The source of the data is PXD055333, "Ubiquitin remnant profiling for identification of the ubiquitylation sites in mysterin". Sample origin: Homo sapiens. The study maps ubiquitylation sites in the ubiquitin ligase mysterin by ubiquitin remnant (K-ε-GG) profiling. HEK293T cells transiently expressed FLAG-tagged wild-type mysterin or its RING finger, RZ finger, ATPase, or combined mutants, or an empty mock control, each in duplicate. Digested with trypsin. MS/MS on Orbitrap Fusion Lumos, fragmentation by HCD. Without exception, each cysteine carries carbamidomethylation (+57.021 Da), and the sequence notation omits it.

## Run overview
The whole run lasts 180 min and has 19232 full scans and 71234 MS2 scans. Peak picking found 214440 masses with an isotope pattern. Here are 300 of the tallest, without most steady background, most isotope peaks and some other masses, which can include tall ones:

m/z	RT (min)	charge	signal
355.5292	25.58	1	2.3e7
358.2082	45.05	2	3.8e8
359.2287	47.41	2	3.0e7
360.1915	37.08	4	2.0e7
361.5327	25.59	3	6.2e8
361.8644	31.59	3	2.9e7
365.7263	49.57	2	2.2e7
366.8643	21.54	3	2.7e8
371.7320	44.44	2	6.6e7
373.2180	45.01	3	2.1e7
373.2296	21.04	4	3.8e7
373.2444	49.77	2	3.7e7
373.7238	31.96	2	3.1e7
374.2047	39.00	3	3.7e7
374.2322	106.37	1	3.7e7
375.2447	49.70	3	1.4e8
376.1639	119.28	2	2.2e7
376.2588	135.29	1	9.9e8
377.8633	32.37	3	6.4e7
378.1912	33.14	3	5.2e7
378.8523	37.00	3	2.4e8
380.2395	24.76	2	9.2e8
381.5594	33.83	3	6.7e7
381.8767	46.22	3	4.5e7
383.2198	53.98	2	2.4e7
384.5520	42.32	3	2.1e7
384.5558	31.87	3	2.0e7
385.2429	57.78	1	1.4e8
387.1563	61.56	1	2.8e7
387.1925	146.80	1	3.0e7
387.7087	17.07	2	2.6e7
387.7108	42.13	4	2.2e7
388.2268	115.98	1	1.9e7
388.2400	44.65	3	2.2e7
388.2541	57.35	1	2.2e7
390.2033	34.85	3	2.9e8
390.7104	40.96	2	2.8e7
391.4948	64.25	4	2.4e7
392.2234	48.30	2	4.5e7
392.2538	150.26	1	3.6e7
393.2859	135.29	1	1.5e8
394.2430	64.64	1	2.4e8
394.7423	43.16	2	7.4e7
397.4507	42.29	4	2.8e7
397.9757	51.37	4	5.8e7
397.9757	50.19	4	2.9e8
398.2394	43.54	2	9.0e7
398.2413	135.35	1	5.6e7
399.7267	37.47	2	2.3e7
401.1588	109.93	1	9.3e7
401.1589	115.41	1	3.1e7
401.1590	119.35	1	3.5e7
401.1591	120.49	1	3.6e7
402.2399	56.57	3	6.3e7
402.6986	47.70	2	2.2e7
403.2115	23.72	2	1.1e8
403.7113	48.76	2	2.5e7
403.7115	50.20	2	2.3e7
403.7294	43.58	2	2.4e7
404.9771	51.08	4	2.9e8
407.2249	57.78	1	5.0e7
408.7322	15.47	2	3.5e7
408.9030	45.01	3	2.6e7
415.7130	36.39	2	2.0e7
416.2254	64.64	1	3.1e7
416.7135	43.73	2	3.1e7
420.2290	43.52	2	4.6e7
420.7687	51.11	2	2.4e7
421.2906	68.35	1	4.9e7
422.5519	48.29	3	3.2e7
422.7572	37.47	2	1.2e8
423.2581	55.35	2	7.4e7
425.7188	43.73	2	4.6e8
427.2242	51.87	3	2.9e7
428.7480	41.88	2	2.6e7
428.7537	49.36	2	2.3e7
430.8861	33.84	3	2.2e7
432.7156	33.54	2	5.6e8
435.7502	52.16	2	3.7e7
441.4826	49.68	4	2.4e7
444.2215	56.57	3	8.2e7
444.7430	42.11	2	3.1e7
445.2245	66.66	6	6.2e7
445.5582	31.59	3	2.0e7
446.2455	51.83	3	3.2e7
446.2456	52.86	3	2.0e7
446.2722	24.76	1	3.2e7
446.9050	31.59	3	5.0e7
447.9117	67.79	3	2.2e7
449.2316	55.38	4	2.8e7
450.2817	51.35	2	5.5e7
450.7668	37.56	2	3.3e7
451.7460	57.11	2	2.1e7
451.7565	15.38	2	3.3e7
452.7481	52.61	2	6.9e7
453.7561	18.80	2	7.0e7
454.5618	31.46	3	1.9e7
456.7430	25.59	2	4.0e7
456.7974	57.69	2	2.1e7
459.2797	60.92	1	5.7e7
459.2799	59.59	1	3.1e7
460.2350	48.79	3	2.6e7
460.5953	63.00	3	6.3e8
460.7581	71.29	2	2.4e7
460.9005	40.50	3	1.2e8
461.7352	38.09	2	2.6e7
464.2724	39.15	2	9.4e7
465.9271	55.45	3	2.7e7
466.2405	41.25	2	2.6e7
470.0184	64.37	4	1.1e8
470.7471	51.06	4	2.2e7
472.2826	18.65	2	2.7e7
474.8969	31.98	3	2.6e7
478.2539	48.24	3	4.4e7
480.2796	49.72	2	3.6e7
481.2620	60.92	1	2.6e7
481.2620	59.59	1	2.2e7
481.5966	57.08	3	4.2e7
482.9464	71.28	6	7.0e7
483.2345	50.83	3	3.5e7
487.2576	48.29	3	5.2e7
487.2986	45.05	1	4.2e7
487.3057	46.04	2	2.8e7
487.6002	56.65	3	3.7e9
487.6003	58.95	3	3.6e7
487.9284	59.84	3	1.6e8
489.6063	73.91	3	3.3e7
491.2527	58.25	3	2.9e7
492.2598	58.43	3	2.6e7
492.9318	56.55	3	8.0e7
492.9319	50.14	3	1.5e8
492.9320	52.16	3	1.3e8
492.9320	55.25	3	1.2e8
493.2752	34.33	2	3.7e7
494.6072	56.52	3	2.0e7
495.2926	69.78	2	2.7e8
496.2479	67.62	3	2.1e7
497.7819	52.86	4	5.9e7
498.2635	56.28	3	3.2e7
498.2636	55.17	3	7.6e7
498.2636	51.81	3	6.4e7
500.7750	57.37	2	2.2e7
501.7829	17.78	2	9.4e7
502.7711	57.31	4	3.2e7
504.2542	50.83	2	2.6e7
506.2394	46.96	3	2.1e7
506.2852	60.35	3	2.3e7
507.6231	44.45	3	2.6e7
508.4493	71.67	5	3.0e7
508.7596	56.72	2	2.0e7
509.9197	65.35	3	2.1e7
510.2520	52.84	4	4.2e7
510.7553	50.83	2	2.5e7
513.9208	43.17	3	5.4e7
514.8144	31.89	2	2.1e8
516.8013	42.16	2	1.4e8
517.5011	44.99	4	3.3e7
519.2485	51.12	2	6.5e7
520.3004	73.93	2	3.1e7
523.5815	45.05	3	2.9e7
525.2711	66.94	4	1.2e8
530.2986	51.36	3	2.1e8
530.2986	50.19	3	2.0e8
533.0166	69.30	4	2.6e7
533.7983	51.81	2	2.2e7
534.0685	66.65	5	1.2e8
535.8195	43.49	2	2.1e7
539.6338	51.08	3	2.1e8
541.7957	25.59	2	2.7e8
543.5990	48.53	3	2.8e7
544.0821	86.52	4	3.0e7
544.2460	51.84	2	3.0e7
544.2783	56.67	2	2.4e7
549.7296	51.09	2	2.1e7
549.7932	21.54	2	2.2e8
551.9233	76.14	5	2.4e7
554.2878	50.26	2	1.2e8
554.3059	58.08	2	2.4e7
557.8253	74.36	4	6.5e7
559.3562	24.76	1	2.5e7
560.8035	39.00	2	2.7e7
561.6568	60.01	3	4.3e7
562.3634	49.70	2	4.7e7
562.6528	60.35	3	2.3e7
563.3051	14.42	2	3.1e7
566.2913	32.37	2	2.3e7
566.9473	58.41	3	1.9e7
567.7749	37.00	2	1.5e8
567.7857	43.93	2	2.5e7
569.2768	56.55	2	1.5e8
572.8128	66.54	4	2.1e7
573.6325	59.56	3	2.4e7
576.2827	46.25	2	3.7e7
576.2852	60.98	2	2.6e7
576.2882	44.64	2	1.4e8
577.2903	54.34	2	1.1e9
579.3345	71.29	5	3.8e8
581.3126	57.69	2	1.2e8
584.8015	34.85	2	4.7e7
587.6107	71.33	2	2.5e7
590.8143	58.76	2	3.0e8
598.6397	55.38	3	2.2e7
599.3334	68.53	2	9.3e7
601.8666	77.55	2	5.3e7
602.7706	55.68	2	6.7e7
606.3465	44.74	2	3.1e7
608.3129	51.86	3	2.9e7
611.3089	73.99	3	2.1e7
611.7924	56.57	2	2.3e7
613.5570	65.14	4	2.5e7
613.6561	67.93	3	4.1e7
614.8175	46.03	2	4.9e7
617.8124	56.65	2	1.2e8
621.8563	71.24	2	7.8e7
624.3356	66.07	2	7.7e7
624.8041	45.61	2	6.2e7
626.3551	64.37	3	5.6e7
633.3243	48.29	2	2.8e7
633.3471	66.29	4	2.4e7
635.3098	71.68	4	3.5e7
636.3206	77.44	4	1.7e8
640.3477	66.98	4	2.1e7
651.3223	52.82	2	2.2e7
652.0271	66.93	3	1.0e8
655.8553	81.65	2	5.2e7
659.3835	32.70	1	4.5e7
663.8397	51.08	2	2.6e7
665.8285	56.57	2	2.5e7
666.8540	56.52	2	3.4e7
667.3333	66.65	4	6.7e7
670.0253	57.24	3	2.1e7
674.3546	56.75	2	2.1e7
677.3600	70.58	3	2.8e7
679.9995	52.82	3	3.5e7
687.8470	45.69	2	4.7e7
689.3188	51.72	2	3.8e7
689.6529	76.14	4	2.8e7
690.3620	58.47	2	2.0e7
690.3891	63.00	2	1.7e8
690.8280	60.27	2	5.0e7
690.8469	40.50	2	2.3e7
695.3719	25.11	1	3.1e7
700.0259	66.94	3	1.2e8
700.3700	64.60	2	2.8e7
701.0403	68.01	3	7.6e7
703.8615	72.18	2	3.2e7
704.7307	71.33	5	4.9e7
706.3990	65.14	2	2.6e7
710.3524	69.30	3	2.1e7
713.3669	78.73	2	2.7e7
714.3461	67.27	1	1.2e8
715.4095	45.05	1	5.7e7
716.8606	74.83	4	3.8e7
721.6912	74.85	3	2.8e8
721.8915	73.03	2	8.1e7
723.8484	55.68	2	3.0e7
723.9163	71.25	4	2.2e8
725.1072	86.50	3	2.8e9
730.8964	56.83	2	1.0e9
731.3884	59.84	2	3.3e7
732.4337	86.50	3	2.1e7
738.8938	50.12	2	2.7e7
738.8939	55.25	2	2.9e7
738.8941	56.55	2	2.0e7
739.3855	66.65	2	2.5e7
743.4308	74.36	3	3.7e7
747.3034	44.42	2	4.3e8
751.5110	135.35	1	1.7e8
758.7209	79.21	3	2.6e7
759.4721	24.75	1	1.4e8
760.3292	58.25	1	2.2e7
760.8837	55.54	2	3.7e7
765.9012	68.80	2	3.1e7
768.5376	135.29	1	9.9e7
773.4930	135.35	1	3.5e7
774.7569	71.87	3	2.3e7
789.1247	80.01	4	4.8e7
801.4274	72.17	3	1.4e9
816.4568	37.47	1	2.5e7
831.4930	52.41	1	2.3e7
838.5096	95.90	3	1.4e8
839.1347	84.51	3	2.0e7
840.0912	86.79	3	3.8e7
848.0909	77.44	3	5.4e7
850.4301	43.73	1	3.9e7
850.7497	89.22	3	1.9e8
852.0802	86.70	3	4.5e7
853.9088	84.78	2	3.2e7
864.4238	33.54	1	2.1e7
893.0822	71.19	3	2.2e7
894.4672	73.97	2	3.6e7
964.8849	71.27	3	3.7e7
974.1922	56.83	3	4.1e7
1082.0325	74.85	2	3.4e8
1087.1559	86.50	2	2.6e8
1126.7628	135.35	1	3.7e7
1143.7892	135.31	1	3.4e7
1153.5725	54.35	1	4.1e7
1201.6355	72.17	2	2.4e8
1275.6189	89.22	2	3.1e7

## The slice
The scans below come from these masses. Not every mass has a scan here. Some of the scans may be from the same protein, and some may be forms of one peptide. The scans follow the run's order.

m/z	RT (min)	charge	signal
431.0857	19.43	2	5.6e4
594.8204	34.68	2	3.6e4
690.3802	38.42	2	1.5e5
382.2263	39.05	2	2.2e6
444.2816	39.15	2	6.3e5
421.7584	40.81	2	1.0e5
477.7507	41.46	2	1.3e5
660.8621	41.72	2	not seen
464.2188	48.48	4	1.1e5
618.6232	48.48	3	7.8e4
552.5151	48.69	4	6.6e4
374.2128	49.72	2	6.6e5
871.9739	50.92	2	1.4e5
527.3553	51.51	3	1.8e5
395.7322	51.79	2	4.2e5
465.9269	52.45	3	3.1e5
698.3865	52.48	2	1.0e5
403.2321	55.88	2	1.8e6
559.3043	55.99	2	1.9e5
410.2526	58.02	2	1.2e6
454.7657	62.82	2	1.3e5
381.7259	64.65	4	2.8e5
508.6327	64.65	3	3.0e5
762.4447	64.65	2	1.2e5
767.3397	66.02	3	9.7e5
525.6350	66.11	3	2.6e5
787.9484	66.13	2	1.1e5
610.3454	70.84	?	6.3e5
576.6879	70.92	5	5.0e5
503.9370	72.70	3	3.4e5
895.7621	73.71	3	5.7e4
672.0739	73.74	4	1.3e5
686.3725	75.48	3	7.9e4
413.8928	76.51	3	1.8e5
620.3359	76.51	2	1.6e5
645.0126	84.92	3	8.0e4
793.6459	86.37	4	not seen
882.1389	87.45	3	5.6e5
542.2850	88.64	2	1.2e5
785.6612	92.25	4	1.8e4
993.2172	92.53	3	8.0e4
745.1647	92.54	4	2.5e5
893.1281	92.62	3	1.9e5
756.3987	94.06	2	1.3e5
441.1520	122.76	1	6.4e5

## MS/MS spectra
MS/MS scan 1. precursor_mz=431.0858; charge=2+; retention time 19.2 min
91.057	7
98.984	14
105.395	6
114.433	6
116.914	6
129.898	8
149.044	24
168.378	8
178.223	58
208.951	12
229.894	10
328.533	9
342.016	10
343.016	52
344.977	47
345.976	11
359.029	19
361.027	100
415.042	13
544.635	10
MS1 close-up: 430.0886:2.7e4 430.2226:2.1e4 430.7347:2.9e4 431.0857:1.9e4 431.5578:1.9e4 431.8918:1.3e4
Peak labels: nothing assigned
Putative peptide: no confident match

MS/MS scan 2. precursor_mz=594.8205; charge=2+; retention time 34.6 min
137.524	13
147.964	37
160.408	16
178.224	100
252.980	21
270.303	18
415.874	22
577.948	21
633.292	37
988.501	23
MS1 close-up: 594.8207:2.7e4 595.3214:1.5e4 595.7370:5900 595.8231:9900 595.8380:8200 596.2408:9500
Peak labels: y5 (633.29) | y7 +LK(gg) (988.50)
Putative peptide: SLLK(gg)NENTR
Probability correct: 0.65
Source protein: Signal transducer and activator of transcription 5B (STAT5B, P51692) (or a close relative), if the peptide is right

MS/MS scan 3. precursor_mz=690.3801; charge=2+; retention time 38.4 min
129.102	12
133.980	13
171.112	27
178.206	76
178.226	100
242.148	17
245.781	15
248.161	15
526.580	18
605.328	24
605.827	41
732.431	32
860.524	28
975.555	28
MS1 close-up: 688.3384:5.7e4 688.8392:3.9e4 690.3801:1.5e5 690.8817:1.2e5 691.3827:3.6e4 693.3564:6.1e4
Peak labels: y2 +TK (248.16) | y5 +LEK(gg) (732.43) | y6 +K (860.52) | y7 +D (975.56) | y9^2 +AY (605.33) | b2 +VA (171.11) | b3 +A (242.15) | y1-H2O (129.10)
Putative peptide: VAAYDKLEK(gg)TK
Probability correct: 0.70
Not ruled out: VAAYDK(gg)LEKTK [0.30]
Source protein: Myosin-9 (MYH9, P35579)

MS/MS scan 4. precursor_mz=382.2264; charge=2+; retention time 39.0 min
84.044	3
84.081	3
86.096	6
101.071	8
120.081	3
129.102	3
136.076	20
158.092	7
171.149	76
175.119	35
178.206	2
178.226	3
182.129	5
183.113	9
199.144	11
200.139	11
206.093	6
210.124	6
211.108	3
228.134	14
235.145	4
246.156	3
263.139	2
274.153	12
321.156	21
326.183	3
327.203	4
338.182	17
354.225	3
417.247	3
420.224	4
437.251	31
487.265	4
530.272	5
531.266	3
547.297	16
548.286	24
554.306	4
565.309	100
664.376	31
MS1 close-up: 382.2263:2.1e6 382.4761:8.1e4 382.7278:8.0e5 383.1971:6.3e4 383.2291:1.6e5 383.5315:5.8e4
Peak labels: nothing assigned
Putative peptide: no peptide assigned

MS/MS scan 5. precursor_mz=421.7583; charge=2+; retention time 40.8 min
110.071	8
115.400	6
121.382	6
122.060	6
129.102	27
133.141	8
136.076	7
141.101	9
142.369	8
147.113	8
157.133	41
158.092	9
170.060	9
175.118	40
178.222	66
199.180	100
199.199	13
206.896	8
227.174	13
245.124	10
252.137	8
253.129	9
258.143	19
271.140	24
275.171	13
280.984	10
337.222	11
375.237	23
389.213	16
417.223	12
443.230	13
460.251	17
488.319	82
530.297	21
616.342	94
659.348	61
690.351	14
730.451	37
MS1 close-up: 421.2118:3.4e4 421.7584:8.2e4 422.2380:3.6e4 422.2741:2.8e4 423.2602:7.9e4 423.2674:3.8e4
Peak labels: y1 +K (147.11) | y2 +Q (275.17) | y3 +N (389.21) | y4 +A (460.25) | y6 +GV (616.34) | b2 +LI (227.17) | y1-H2O (129.10) | y2-NH3 (258.14) | y4-NH3 (443.23) | a2 (199.18)
Putative peptide: LIGVANQK
Probability correct: 0.85
Source protein: HEAT repeat-containing protein 1 (HEATR1, Q9H583)

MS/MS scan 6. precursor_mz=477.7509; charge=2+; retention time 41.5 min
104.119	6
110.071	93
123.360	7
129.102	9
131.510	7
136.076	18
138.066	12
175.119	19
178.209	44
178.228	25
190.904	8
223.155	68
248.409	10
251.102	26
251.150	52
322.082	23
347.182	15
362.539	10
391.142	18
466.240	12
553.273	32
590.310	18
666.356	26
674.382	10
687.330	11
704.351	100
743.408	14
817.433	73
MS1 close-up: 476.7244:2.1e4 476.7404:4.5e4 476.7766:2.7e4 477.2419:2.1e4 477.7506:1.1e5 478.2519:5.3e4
Peak labels: y1 +R (175.12) | y5 (590.31) | y6 +N (704.35) | y7 +L (817.43) | b2 +HL (251.15) | y6-NH3 (687.33) | b3-H2O (347.18) | a2 (223.16) | H immonium (110.07)
Putative peptide: HLNLGMNR
Probability correct: 0.85
Source protein: Ras suppressor protein 1 (RSU1, Q15404)

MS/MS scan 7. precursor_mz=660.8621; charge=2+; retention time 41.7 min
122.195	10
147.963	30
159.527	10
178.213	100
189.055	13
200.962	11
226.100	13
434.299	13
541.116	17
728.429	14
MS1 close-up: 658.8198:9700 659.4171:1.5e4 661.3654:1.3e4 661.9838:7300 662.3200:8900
Peak labels: y7 (728.43)
Putative peptide: SSYIAASTAKPPK
Probability correct: 0.60
Source protein: tRNA (guanine(27)-N(2))-dimethyltransferase (TRMT1L, Q7Z2T5), if the peptide is right

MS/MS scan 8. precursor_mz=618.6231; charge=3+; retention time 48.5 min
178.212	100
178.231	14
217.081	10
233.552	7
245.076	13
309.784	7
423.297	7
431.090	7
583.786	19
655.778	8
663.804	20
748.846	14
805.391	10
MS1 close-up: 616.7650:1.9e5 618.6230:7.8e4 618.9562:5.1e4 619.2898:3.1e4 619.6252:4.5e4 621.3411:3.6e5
Peak labels: y8^2 (583.79) | y9^2 +C (663.80) | y11^2 +GI (748.85) | y12^2 +L (805.39) | b2 +DE (245.08) | a2 (217.08)
Putative peptide: DELGICPCK(gg)HAFHR
Probability correct: 0.90
Source protein: RING finger protein 24 (RNF24, Q9Y225)

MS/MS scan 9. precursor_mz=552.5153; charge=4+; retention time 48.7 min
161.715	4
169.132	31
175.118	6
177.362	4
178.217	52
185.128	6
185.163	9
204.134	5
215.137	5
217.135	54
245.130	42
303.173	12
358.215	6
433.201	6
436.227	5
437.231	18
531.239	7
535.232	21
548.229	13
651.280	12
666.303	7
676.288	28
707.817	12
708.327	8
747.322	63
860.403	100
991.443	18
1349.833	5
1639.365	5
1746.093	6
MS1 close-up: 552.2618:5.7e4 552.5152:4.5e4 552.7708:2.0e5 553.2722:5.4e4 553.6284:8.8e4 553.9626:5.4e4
Peak labels: nothing assigned
Putative peptide: unknown

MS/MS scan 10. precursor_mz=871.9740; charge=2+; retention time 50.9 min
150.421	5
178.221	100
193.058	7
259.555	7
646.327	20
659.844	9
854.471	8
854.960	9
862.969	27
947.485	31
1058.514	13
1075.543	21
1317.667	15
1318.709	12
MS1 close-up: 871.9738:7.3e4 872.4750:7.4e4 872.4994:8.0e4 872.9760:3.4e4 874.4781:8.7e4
Peak labels: y9 (947.49) | y10 +Q (1075.54) | y11 +K(gg) (1317.67) | y10-NH3 (1058.51) | prec-H2O^2 (862.97)
Putative peptide: QALLK(gg)QGQDNLSSVK
Probability correct: 0.60
Source protein: Endoplasmic reticulum resident protein 29 (ERP29, P30040), if the peptide is right

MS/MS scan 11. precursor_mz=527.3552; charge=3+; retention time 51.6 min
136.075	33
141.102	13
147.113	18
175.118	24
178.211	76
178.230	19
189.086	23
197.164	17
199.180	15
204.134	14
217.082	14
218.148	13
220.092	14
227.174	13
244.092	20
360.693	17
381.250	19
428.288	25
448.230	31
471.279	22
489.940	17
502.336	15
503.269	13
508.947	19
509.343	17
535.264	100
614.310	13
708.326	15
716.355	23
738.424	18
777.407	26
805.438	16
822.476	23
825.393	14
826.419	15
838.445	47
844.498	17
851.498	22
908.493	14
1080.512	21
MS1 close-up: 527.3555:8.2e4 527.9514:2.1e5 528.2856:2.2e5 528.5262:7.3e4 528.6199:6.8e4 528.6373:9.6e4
Peak labels: nothing assigned
Putative peptide: not identified

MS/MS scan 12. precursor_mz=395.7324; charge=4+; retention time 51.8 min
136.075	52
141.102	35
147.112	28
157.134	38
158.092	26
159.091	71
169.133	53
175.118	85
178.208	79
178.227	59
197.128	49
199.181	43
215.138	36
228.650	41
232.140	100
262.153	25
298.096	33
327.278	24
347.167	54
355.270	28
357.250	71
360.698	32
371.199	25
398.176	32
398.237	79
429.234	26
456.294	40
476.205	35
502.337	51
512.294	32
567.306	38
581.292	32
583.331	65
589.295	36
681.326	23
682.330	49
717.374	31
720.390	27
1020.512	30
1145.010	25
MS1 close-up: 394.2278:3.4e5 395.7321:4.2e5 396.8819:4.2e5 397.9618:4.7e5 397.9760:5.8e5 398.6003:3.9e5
Peak labels: nothing assigned
Putative peptide: unidentified

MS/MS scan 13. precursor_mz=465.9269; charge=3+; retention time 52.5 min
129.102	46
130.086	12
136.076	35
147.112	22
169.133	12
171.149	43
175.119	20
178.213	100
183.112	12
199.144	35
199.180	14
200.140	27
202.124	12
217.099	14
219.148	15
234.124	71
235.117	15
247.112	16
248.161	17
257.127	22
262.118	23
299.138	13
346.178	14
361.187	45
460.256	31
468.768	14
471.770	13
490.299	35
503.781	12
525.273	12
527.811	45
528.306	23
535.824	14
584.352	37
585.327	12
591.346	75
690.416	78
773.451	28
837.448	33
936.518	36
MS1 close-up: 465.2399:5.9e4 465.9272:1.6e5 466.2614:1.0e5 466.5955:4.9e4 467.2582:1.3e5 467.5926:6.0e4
Peak labels: y1 +K (147.11) | y2 +T (248.16) | y3 +K(gg) (490.30) | y4 +T (591.35) | y5 +V (690.42) | y6 +M(ox) (837.45) | y7 +V (936.52) | b2 +NF (262.12) | b3 +V (361.19) | b4 +V (460.26) | y1-H2O (129.10) | y1-NH3 (130.09) | y6-CH4SO (773.45) | a2 (234.12) | internal VV-CO (171.15) | internal VV (199.14) | internal VM(ox) (247.11) | internal VVM(ox) (346.18)
Putative peptide: NFVVVM(ox)VTK(gg)TK
Probability correct: 0.99
Source protein: UV excision repair protein RAD23 homolog A (RAD23A, P54725)

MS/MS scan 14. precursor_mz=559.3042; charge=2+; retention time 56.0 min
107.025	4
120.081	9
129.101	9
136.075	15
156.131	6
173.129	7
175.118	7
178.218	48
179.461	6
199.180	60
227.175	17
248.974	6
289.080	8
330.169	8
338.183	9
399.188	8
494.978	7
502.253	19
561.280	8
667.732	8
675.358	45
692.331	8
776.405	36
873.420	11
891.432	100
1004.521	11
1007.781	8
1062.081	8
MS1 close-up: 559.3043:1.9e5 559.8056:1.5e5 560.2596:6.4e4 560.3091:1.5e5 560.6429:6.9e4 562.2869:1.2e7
Peak labels: y1 +R (175.12) | y5 (675.36) | y5^2 (338.18) | y6 +T (776.41) | y7 +D (891.43) | y8 +I (1004.52) | b2 +II (227.18) | y4-NH3 (561.28) | y7-H2O (873.42) | a2 (199.18) | F immonium (120.08)
Putative peptide: IIDTPQFQR
Probability correct: 0.95
Source protein: Deoxynucleoside triphosphate triphosphohydrolase SAMHD1 (SAMHD1, Q9Y3Z3)

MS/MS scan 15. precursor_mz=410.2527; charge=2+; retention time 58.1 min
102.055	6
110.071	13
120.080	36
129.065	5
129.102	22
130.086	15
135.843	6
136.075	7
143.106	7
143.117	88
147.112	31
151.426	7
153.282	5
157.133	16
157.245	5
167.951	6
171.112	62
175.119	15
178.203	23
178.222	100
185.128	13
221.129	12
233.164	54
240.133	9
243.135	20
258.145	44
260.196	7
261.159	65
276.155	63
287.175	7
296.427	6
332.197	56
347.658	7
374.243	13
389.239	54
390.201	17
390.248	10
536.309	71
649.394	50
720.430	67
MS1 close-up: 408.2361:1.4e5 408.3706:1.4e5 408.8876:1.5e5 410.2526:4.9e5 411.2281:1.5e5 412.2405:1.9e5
Peak labels: y1 +K (147.11) | y2 +E (276.16) | y3 +I (389.24) | y4 +F (536.31) | y5 +I (649.39) | y6 +A (720.43) | b2 +VA (171.11) | y1-H2O (129.10) | y1-NH3 (130.09) | y2-H2O (258.15) | a2 (143.12) | internal AI-CO (157.13) | internal AI (185.13) | internal IF-CO (233.16) | internal IE (243.14) | internal IF (261.16) | internal AIF (332.20) | internal IFI (374.24) | internal FIE (390.20) | E immonium (102.06) | F immonium (120.08)
Putative peptide: VAIFIEK
Probability correct: 0.95
Source protein: Protein RCC2 (RCC2, Q9P258)

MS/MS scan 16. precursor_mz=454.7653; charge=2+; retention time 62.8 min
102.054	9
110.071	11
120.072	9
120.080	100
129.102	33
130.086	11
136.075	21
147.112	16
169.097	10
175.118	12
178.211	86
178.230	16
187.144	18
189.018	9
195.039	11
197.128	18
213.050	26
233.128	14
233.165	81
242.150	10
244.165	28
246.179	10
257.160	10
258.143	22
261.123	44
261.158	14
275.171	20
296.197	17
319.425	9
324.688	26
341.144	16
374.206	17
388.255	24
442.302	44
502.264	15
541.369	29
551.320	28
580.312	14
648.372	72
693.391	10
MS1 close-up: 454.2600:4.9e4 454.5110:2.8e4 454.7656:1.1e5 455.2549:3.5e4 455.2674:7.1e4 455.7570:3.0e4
Peak labels: y1 +K (147.11) | y2 +Q (275.17) | y3 +I (388.26) | y4 +Y (551.32) | y5 +P (648.37) | y5^2 (324.69) | b2 +LF (261.16) | y1-H2O (129.10) | y1-NH3 (130.09) | y2-H2O (257.16) | y2-NH3 (258.14) | a2 (233.17) | internal PY-CO (233.13) | internal IQ (242.15) | internal PY (261.12) | internal PYI (374.21) | internal PYIQ (502.26) | F immonium (120.08) | Y immonium (136.08)
Putative peptide: LFPYIQK
Probability correct: 0.90
Source protein: HEAT repeat-containing protein 1 (HEATR1, Q9H583)

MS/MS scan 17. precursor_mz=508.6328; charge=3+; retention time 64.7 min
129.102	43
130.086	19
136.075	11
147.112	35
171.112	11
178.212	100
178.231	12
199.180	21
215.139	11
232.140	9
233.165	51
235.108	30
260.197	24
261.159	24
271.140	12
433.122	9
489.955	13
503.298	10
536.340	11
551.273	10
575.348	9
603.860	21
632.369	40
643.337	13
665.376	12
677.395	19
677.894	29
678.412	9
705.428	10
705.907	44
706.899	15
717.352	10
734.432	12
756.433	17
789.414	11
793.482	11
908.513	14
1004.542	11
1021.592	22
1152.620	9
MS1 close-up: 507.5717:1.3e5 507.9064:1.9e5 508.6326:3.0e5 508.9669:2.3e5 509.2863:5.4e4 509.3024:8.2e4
Peak labels: y1 +K (147.11) | y2 +L (260.20) | y4 +YL (536.34) | y6 +KE (793.48) | y7 +D (908.51) | y8 +I (1021.59) | y9^2 +K(gg) (632.37) | y10^2 +F (705.91) | b2 +LF (261.16) | b3 +K(gg) (503.30) | y1-H2O (129.10) | y1-NH3 (130.09) | a2 (233.17) | Y immonium (136.08)
Putative peptide: LFK(gg)IDKEYLLK
Probability correct: 0.99
Source protein: Diamine acetyltransferase 1 (SAT1, P21673)

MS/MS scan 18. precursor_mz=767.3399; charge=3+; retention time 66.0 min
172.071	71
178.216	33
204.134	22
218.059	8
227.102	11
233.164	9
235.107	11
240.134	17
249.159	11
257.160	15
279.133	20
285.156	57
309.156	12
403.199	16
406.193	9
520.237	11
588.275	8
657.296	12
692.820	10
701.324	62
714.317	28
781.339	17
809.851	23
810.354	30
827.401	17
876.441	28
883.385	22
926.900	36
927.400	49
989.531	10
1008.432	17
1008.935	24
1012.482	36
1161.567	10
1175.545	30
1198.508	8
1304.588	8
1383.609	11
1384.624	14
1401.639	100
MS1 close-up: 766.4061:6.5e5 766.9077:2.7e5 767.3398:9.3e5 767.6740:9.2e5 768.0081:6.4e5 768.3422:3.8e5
Peak labels: y2 +GK (204.13) | y4 +SD (406.19) | y5 +N (520.24) | y6 +H (657.30) | y7 +G (714.32) | y8 +L (827.40) | y10 +GQ (1012.48) | y11 +Y (1175.55) | y11^2 (588.28) | y12 +E (1304.59) | y13 +P (1401.64) | y13^2 (701.32) | y14^2 +C (781.34) | y15^2 +G (809.85) | y16^2 +F (883.39) | y17^2 +S (926.90) | y18^2 +Y (1008.43) | b2 +GN (172.07) | b3 +L (285.16) | y13-NH3 (1384.62) | a3 (257.16) | internal GC (218.06) | internal PE (227.10) | internal SF (235.11) | y15^2+i (810.35) | y17^2+i (927.40) | y18^2+i (1008.94)
Putative peptide: GNLYSFGCPEYGQLGHNSDGK
Probability correct: 0.99
Source protein: Protein RCC2 (RCC2, Q9P258)

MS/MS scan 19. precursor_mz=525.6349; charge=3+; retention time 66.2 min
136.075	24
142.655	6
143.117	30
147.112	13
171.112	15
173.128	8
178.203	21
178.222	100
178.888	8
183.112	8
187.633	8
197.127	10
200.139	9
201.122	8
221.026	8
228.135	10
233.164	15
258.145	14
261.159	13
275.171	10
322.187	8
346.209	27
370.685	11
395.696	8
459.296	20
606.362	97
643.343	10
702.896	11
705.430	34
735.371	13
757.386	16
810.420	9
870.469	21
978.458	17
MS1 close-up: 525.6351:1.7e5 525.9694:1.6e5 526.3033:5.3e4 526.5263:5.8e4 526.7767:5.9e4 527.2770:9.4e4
Peak labels: y1 +K (147.11) | y2 +Q (275.17) | y3 +A (346.21) | y4 +L (459.30) | y5 +F (606.36) | y6 +V (705.43) | y11^2 (702.90) | b2 +GL (171.11) | b5 +TK(gg)E (643.34) | b6 +N (757.39) | b7 +L (870.47) | y2-NH3 (258.15) | b6-NH3^2 (370.69) | a2 (143.12) | internal NL-CO (200.14) | internal NL (228.14) | internal FL-CO (233.16) | internal FL (261.16)
Putative peptide: GLTK(gg)ENLVFLAQK
Probability correct: 0.99
Source protein: Signal transducer and activator of transcription 5B (STAT5B, P51692) (or a close relative)

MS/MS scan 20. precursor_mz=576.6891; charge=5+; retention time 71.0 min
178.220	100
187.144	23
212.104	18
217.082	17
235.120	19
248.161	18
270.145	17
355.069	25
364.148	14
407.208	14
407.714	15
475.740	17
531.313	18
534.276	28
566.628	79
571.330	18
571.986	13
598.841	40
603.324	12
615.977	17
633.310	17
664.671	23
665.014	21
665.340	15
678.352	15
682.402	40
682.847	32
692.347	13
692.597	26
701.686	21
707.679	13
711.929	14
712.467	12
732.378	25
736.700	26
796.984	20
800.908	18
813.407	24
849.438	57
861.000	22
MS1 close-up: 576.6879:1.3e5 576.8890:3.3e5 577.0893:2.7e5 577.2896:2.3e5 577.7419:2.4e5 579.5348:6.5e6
Peak labels: y2 +TK (248.16) | y7 (813.41) | y7^2 (407.21) | y8^2 +H (475.74) | y11^2 +DVT (633.31) | y12^2 +V (682.85) | y13^2 +V (732.38) | y14^2 +H (800.91) | y14^3 (534.28) | y15^2 +P (849.44) | y15^3 (566.63) | y17^3 +FF (664.67) | y18^3 +E (707.68) | y19^3 +S (736.70) | b2 +NP (212.10) | internal SE (217.08) | internal PH (235.12) | internal SEF (364.15)
Putative peptide: NPK(gg)FASEFFPHVVDVTHHEDALTK
Probability correct: 0.99
Source protein: Metalloreductase STEAP2 (STEAP2, Q8NFT2)

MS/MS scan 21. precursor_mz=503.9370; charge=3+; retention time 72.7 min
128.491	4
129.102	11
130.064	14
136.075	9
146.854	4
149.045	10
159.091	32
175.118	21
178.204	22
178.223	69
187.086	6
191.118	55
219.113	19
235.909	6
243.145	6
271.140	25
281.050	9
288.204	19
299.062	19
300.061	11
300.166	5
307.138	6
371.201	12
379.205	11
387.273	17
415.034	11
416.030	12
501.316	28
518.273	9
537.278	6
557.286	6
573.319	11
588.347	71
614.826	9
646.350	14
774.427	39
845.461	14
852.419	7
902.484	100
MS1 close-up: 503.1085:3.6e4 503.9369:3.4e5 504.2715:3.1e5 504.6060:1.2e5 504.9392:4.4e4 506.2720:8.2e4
Peak labels: y1 +R (175.12) | y2 +L (288.20) | y3 +V (387.27) | y4 +N (501.32) | y5 +S (588.35) | y6 +W (774.43) | y7 +A (845.46) | y8 +G (902.48) | y10^2 +FK(gg) (646.35) | b2 +AF (219.11) | y6-NH3^2 (379.21) | a2 (191.12) | internal K(gg)G (300.17) | internal K(gg)GA (371.20) | internal FK(gg)GA (518.27) | internal K(gg)GAW (557.29) | W immonium (159.09)
Putative peptide: AFFK(gg)GAWSNVLR
Probability correct: 0.99
Source protein: ADP/ATP translocase 2 (SLC25A5, P05141) (or a close relative)

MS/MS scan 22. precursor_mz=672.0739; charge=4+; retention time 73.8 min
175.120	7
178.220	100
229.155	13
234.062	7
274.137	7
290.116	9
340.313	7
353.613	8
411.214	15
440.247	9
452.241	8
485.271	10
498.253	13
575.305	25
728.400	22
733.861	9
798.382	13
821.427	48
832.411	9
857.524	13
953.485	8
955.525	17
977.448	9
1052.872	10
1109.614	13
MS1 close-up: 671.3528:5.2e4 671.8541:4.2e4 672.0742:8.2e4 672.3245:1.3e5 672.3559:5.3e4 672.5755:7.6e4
Peak labels: y1 +R (175.12) | y7 (821.43) | y7^2 (411.21) | y11^2 (575.31) | y14^2 +EGM (733.86) | y15^2 +E (798.38) | b7 (977.45)
Putative peptide: GWEK(gg)SQFLEEGMGGTIPHVSPER
Probability correct: 0.90
Source protein: Metalloreductase STEAP2 (STEAP2, Q8NFT2)

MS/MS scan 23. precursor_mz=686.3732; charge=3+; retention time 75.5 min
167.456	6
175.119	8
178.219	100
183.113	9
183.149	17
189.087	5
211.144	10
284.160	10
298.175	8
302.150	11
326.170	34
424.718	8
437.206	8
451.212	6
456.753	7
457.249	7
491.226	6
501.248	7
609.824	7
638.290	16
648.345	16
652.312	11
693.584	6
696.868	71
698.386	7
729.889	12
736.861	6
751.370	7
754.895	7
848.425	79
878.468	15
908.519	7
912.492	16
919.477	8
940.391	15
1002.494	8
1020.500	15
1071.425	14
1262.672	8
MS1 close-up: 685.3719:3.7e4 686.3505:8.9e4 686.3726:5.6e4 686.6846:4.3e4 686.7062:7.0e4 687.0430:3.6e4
Peak labels: y1 +R (175.12) | y4 +SND (491.23) | y5 +F (638.29) | y6 +L (751.37) | y7 +P (848.43) | y7^2 (424.72) | y8 +A (919.48) | y9 +T (1020.50) | y10 +K(gg) (1262.67) | y12^2 +PV (729.89) | y15^2 +PLS (878.47) | b2 +TS (189.09) | y9-H2O (1002.49) | b3-H2O (284.16) | internal SLP (298.18)
Putative peptide: TSLPLSPVK(gg)TAPLFSNDR
Probability correct: 0.99
Source protein: Ankyrin repeat and LEM domain-containing protein 2 (ANKLE2, Q86XL3)

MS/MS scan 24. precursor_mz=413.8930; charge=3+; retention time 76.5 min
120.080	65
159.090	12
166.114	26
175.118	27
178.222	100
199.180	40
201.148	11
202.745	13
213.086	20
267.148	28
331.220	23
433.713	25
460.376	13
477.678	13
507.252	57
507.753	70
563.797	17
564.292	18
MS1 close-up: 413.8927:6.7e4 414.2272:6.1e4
Peak labels: y1 +R (175.12) | y2 +R (331.22) | y2^2 (166.11) | y4^2 +SD (267.15) | y6^2 +FW (433.71) | y7^2 +F (507.25) | y8^2 +L (563.80) | a2 (199.18) | F immonium (120.08) | W immonium (159.09) | y7^2+i (507.75)
Putative peptide: LLFFWSDRR
Probability correct: 0.99
Source protein: Egl nine homolog 1 (EGLN1, Q9GZT9) (or a close relative)

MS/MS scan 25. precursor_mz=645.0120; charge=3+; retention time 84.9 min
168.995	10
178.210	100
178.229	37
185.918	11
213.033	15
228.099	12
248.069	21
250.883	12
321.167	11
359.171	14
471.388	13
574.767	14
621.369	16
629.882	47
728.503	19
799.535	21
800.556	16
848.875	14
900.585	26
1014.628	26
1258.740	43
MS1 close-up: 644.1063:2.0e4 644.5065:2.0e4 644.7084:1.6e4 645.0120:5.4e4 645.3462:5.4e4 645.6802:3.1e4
Peak labels: y5 (728.50) | y6 +A (799.54) | y7 +T (900.59) | y8 +N (1014.63) | y10 +PF (1258.74) | y10^2 (629.88) | b2 +SC (248.07) | y10-NH3^2 (621.37) | internal PFN (359.17)
Putative peptide: SCENLAPFNTALK(gg)LLK
Probability correct: 0.85
Source protein: Aminoacyl tRNA synthase complex-interacting multifunctional protein 2 (AIMP2, Q13155)

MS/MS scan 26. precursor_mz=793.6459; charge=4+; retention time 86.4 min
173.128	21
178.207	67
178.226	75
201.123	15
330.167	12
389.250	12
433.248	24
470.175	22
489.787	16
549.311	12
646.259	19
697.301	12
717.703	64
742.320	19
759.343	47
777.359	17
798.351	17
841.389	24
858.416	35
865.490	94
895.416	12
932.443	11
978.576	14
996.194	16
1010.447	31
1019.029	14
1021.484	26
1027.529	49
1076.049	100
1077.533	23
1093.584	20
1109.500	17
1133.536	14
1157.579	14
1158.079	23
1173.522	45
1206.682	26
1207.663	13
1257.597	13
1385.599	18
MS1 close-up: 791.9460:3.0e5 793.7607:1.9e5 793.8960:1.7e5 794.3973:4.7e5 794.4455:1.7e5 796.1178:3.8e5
Peak labels: y2 +K(gg)K (389.25) | y6 (865.49) | y6^2 (433.25) | y7 +I (978.58) | y7^2 (489.79) | y9 +LD (1206.68) | y16^2 (1027.53) | y17^2 +P (1076.05) | y17^3 (717.70) | y18^2 +Y (1157.58) | b6 (646.26) | b7 +I (759.34) | b8 +V (858.42) | b9 +Y (1021.48) | b7-NH3 (742.32) | b8-NH3 (841.39) | internal PPCDVQ (697.30) | y18^2+i (1158.08)
Putative peptide: VGNCTNIVYPPCDVQTFLDIPLHEK(gg)K
Probability correct: 0.90
Source protein: GDP-Man:Man(3)GlcNAc(2)-PP-Dol alpha-1,2-mannosyltransferase (ALG11, Q2TAA5)

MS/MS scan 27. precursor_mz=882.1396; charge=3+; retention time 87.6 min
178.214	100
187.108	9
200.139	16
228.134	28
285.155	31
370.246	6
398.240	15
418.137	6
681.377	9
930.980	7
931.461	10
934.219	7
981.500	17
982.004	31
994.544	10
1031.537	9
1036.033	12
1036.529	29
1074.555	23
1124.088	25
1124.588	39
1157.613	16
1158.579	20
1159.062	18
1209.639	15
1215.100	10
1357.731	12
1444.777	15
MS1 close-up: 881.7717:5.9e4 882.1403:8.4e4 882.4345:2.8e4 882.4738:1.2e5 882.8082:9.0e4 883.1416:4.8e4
Peak labels: y6 (681.38) | y8 +AK(gg) (994.54) | y9 +Y (1157.61) | y11 +SL (1357.73) | y16^2 (930.98) | y17^2 +T (981.50) | y19^2 +SV (1074.56) | y20^2 +V (1124.09) | b2 +NL (228.13) | b3 +G (285.16) | b4 +I (398.24) | a2 (200.14) | a4 (370.25) | internal VS (187.11) | y17^2+i (982.00) | y20^2+i (1124.59)
Putative peptide: NLGIVSVTSTDISSLYAK(gg)AQHVAR
Probability correct: 0.90
Source protein: tRNA (guanine(27)-N(2))-dimethyltransferase (TRMT1L, Q7Z2T5)

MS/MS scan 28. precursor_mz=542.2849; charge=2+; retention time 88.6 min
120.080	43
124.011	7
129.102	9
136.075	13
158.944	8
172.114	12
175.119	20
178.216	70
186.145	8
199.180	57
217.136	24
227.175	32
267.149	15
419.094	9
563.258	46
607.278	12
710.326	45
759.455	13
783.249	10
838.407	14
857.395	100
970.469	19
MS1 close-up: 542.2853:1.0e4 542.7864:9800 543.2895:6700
Peak labels: y1 +R (175.12) | y4 +WSD (563.26) | y5 +F (710.33) | y6 +F (857.40) | y7 +L (970.47) | b2 +LL (227.18) | a2 (199.18) | F immonium (120.08)
Putative peptide: LLFFWSDR
Probability correct: 0.99
Source protein: Egl nine homolog 1 (EGLN1, Q9GZT9) (or a close relative)

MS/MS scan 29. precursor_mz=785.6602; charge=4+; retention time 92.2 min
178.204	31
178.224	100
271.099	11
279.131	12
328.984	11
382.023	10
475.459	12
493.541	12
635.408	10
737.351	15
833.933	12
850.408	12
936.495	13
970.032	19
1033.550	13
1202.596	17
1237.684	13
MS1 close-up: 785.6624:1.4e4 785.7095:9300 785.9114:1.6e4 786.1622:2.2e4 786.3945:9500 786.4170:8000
Peak labels: y10 (1237.68) | y14^2 (833.93) | y19^2 (1033.55) | b11 (1202.60)
Putative peptide: KPLECLDAFGATGIMGLQWAK(gg)HLGNAVK
Probability correct: 0.55
Source protein: tRNA (guanine(27)-N(2))-dimethyltransferase (TRMT1L, Q7Z2T5), if the peptide is right

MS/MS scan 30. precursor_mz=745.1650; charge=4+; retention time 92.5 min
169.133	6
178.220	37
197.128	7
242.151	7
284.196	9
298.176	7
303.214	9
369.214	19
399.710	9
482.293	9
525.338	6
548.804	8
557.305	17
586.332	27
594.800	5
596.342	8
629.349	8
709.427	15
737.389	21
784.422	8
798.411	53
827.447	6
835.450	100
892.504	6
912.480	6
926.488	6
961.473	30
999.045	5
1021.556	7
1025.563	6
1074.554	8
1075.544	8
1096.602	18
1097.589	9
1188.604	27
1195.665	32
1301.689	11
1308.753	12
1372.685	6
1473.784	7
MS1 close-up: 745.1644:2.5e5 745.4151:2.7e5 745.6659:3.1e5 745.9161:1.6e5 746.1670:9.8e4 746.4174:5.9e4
Peak labels: y2 +KR (303.21) | y5 +GPE (586.33) | y7 +PD (798.41) | y7^2 (399.71) | y8 +Y (961.47) | y9 +L (1074.55) | y10 +N (1188.60) | y10^2 (594.80) | y11 +I (1301.69) | y13 +TA (1473.78) | y13^2 (737.39) | y15^2 +PV (835.45) | y15^3 (557.31) | y18^2 +DVI (999.05) | b3 +GIL (284.20) | b5 +QL (525.34) | b9 (1096.60) | b9^2 (548.80) | b10 +V (1195.67) | b11 +I (1308.75) | internal PV-CO (169.13) | internal PV (197.13) | internal LQ (242.15) | internal PVT (298.18) | internal PVTA (369.21) | internal PVTAIN (596.34)
Putative peptide: GILQLDK(gg)VDVIPVTAINLYPDGPEKR
Probability correct: 0.99
Source protein: Glycoprotein integral membrane protein 1 (GINM1, Q9NU53)

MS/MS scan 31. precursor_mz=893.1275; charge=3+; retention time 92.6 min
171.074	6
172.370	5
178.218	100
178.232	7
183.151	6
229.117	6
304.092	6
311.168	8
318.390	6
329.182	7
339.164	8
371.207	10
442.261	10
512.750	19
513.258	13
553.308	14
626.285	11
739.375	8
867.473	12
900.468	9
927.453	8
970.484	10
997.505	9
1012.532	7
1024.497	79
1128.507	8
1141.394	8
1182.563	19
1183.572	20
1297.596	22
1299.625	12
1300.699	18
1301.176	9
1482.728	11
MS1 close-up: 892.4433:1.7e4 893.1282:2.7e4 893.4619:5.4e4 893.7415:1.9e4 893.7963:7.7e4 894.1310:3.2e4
Peak labels: y6 (626.29) | y7 +I (739.38) | y9 +GM (927.45) | y10 +P (1024.50) | y10^2 (512.75) | y12 +GT (1182.56) | y13 +D (1297.60) | y20^2 (997.51) | b4-H2O (339.16) | b6-H2O (553.31) | b18-NH3^2 (867.47) | internal LD (229.12) | internal GAK(gg) (371.21) | y12+i (1183.57)
Putative peptide: EGGLLTLAGAK(gg)AALDGTPGMIGYGMAK
Probability correct: 0.90
Source protein: Dihydropteridine reductase (QDPR, P09417)

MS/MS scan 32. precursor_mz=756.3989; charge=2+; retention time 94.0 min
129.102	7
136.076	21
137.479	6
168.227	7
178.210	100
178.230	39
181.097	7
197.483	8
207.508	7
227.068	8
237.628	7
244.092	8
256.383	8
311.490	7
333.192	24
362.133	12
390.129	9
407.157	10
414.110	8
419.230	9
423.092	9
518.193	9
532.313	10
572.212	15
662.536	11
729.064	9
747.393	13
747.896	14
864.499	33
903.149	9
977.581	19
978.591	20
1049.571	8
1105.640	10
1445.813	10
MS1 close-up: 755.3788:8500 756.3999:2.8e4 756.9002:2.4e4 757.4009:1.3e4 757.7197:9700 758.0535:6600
Peak labels: y2 +WK (333.19) | y7 (864.50) | y8 +L (977.58) | y9 +Q (1105.64) | b2 +QD (244.09) | b3 +Y (407.16) | y1-H2O (129.10) | b2-NH3 (227.07) | b3-NH3 (390.13) | b4-NH3 (518.19) | prec-H2O^2 (747.39) | internal LGFT (419.23) | Y immonium (136.08) | prec-H2O^2+i (747.90) | y8+i (978.59)
Putative peptide: QDYQLGFTLIWK
Probability correct: 0.90
Source protein: Aminoacyl tRNA synthase complex-interacting multifunctional protein 2 (AIMP2, Q13155)

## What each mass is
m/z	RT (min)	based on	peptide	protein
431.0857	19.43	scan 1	unlabelled	-
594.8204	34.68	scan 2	SLLK(gg)NENTR (uncertain)	STAT5B (or a close relative), if the peptide is right
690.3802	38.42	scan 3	VAAYDKLEK(gg)TK (site uncertain)	MYH9
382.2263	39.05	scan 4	unlabelled	-
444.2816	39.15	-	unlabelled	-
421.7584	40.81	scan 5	LIGVANQK	HEATR1
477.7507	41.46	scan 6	HLNLGMNR	RSU1
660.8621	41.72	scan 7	SSYIAASTAKPPK (uncertain)	TRMT1L, if the peptide is right
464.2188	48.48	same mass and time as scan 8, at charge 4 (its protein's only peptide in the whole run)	DELGICPCK(gg)HAFHR	RNF24 (rests on one peptide)
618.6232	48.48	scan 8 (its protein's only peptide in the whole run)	DELGICPCK(gg)HAFHR	RNF24 (rests on one peptide)
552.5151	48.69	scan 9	unlabelled	-
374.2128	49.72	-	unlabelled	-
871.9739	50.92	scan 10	QALLK(gg)QGQDNLSSVK (uncertain)	ERP29, if the peptide is right
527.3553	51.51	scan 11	unlabelled	-
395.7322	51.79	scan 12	unlabelled	-
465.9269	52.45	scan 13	NFVVVM(ox)VTK(gg)TK	RAD23A
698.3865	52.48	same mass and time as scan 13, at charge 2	NFVVVM(ox)VTK(gg)TK	RAD23A
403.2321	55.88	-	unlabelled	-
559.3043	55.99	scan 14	IIDTPQFQR	SAMHD1
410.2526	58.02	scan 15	VAIFIEK	RCC2
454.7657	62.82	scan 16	LFPYIQK	HEATR1
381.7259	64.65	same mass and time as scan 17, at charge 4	LFK(gg)IDKEYLLK	SAT1
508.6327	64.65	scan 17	LFK(gg)IDKEYLLK	SAT1
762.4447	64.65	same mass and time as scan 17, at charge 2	LFK(gg)IDKEYLLK	SAT1
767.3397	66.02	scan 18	GNLYSFGCPEYGQLGHNSDGK	RCC2
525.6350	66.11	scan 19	GLTK(gg)ENLVFLAQK	STAT5B (or a close relative)
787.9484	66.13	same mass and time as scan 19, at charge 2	GLTK(gg)ENLVFLAQK	STAT5B (or a close relative)
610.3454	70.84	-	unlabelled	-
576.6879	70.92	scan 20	NPK(gg)FASEFFPHVVDVTHHEDALTK	STEAP2
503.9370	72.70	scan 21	AFFK(gg)GAWSNVLR	SLC25A5 (or a close relative)
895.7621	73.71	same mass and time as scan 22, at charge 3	GWEK(gg)SQFLEEGMGGTIPHVSPER	STEAP2
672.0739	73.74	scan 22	GWEK(gg)SQFLEEGMGGTIPHVSPER	STEAP2
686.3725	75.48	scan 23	TSLPLSPVK(gg)TAPLFSNDR	ANKLE2
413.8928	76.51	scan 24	LLFFWSDRR	EGLN1 (or a close relative)
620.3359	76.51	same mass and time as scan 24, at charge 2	LLFFWSDRR	EGLN1 (or a close relative)
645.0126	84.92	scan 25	SCENLAPFNTALK(gg)LLK	AIMP2
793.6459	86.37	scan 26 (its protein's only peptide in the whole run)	VGNCTNIVYPPCDVQTFLDIPLHEK(gg)K	ALG11 (rests on one peptide)
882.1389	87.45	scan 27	NLGIVSVTSTDISSLYAK(gg)AQHVAR	TRMT1L
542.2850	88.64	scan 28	LLFFWSDR	EGLN1 (or a close relative)
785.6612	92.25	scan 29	KPLECLDAFGATGIMGLQWAK(gg)HLGNAVK (uncertain)	TRMT1L, if the peptide is right
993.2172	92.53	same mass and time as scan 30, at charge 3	GILQLDK(gg)VDVIPVTAINLYPDGPEKR	GINM1
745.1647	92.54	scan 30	GILQLDK(gg)VDVIPVTAINLYPDGPEKR	GINM1
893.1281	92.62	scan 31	EGGLLTLAGAK(gg)AALDGTPGMIGYGMAK	QDPR
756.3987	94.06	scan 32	QDYQLGFTLIWK	AIMP2
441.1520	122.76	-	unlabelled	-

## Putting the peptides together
- Scans 5 and 16: 2 peptides of HEAT repeat-containing protein 1 (HEATR1, Q9H583). These scans cover residues 242-248 and 656-663 of its 2144 residues.
- Scans 15 and 18: 2 peptides of Protein RCC2 (RCC2, Q9P258). These scans cover residues 273-293 and 312-318 of its 522 residues.
- Scans 20 and 22: 2 peptides of Metalloreductase STEAP2 (STEAP2, Q8NFT2). These scans cover residues 62-85 and 464-486 of its 490 residues.
- Scans 24 and 28: 2 peptides of Egl nine homolog 1 (EGLN1, Q9GZT9). These scans cover residues 363-371 of its 426 residues. Each could also come from a close relative.
- Scans 25 and 32: 2 peptides of Aminoacyl tRNA synthase complex-interacting multifunctional protein 2 (AIMP2, Q13155). These scans cover residues 179-190 and 305-320 of its 320 residues.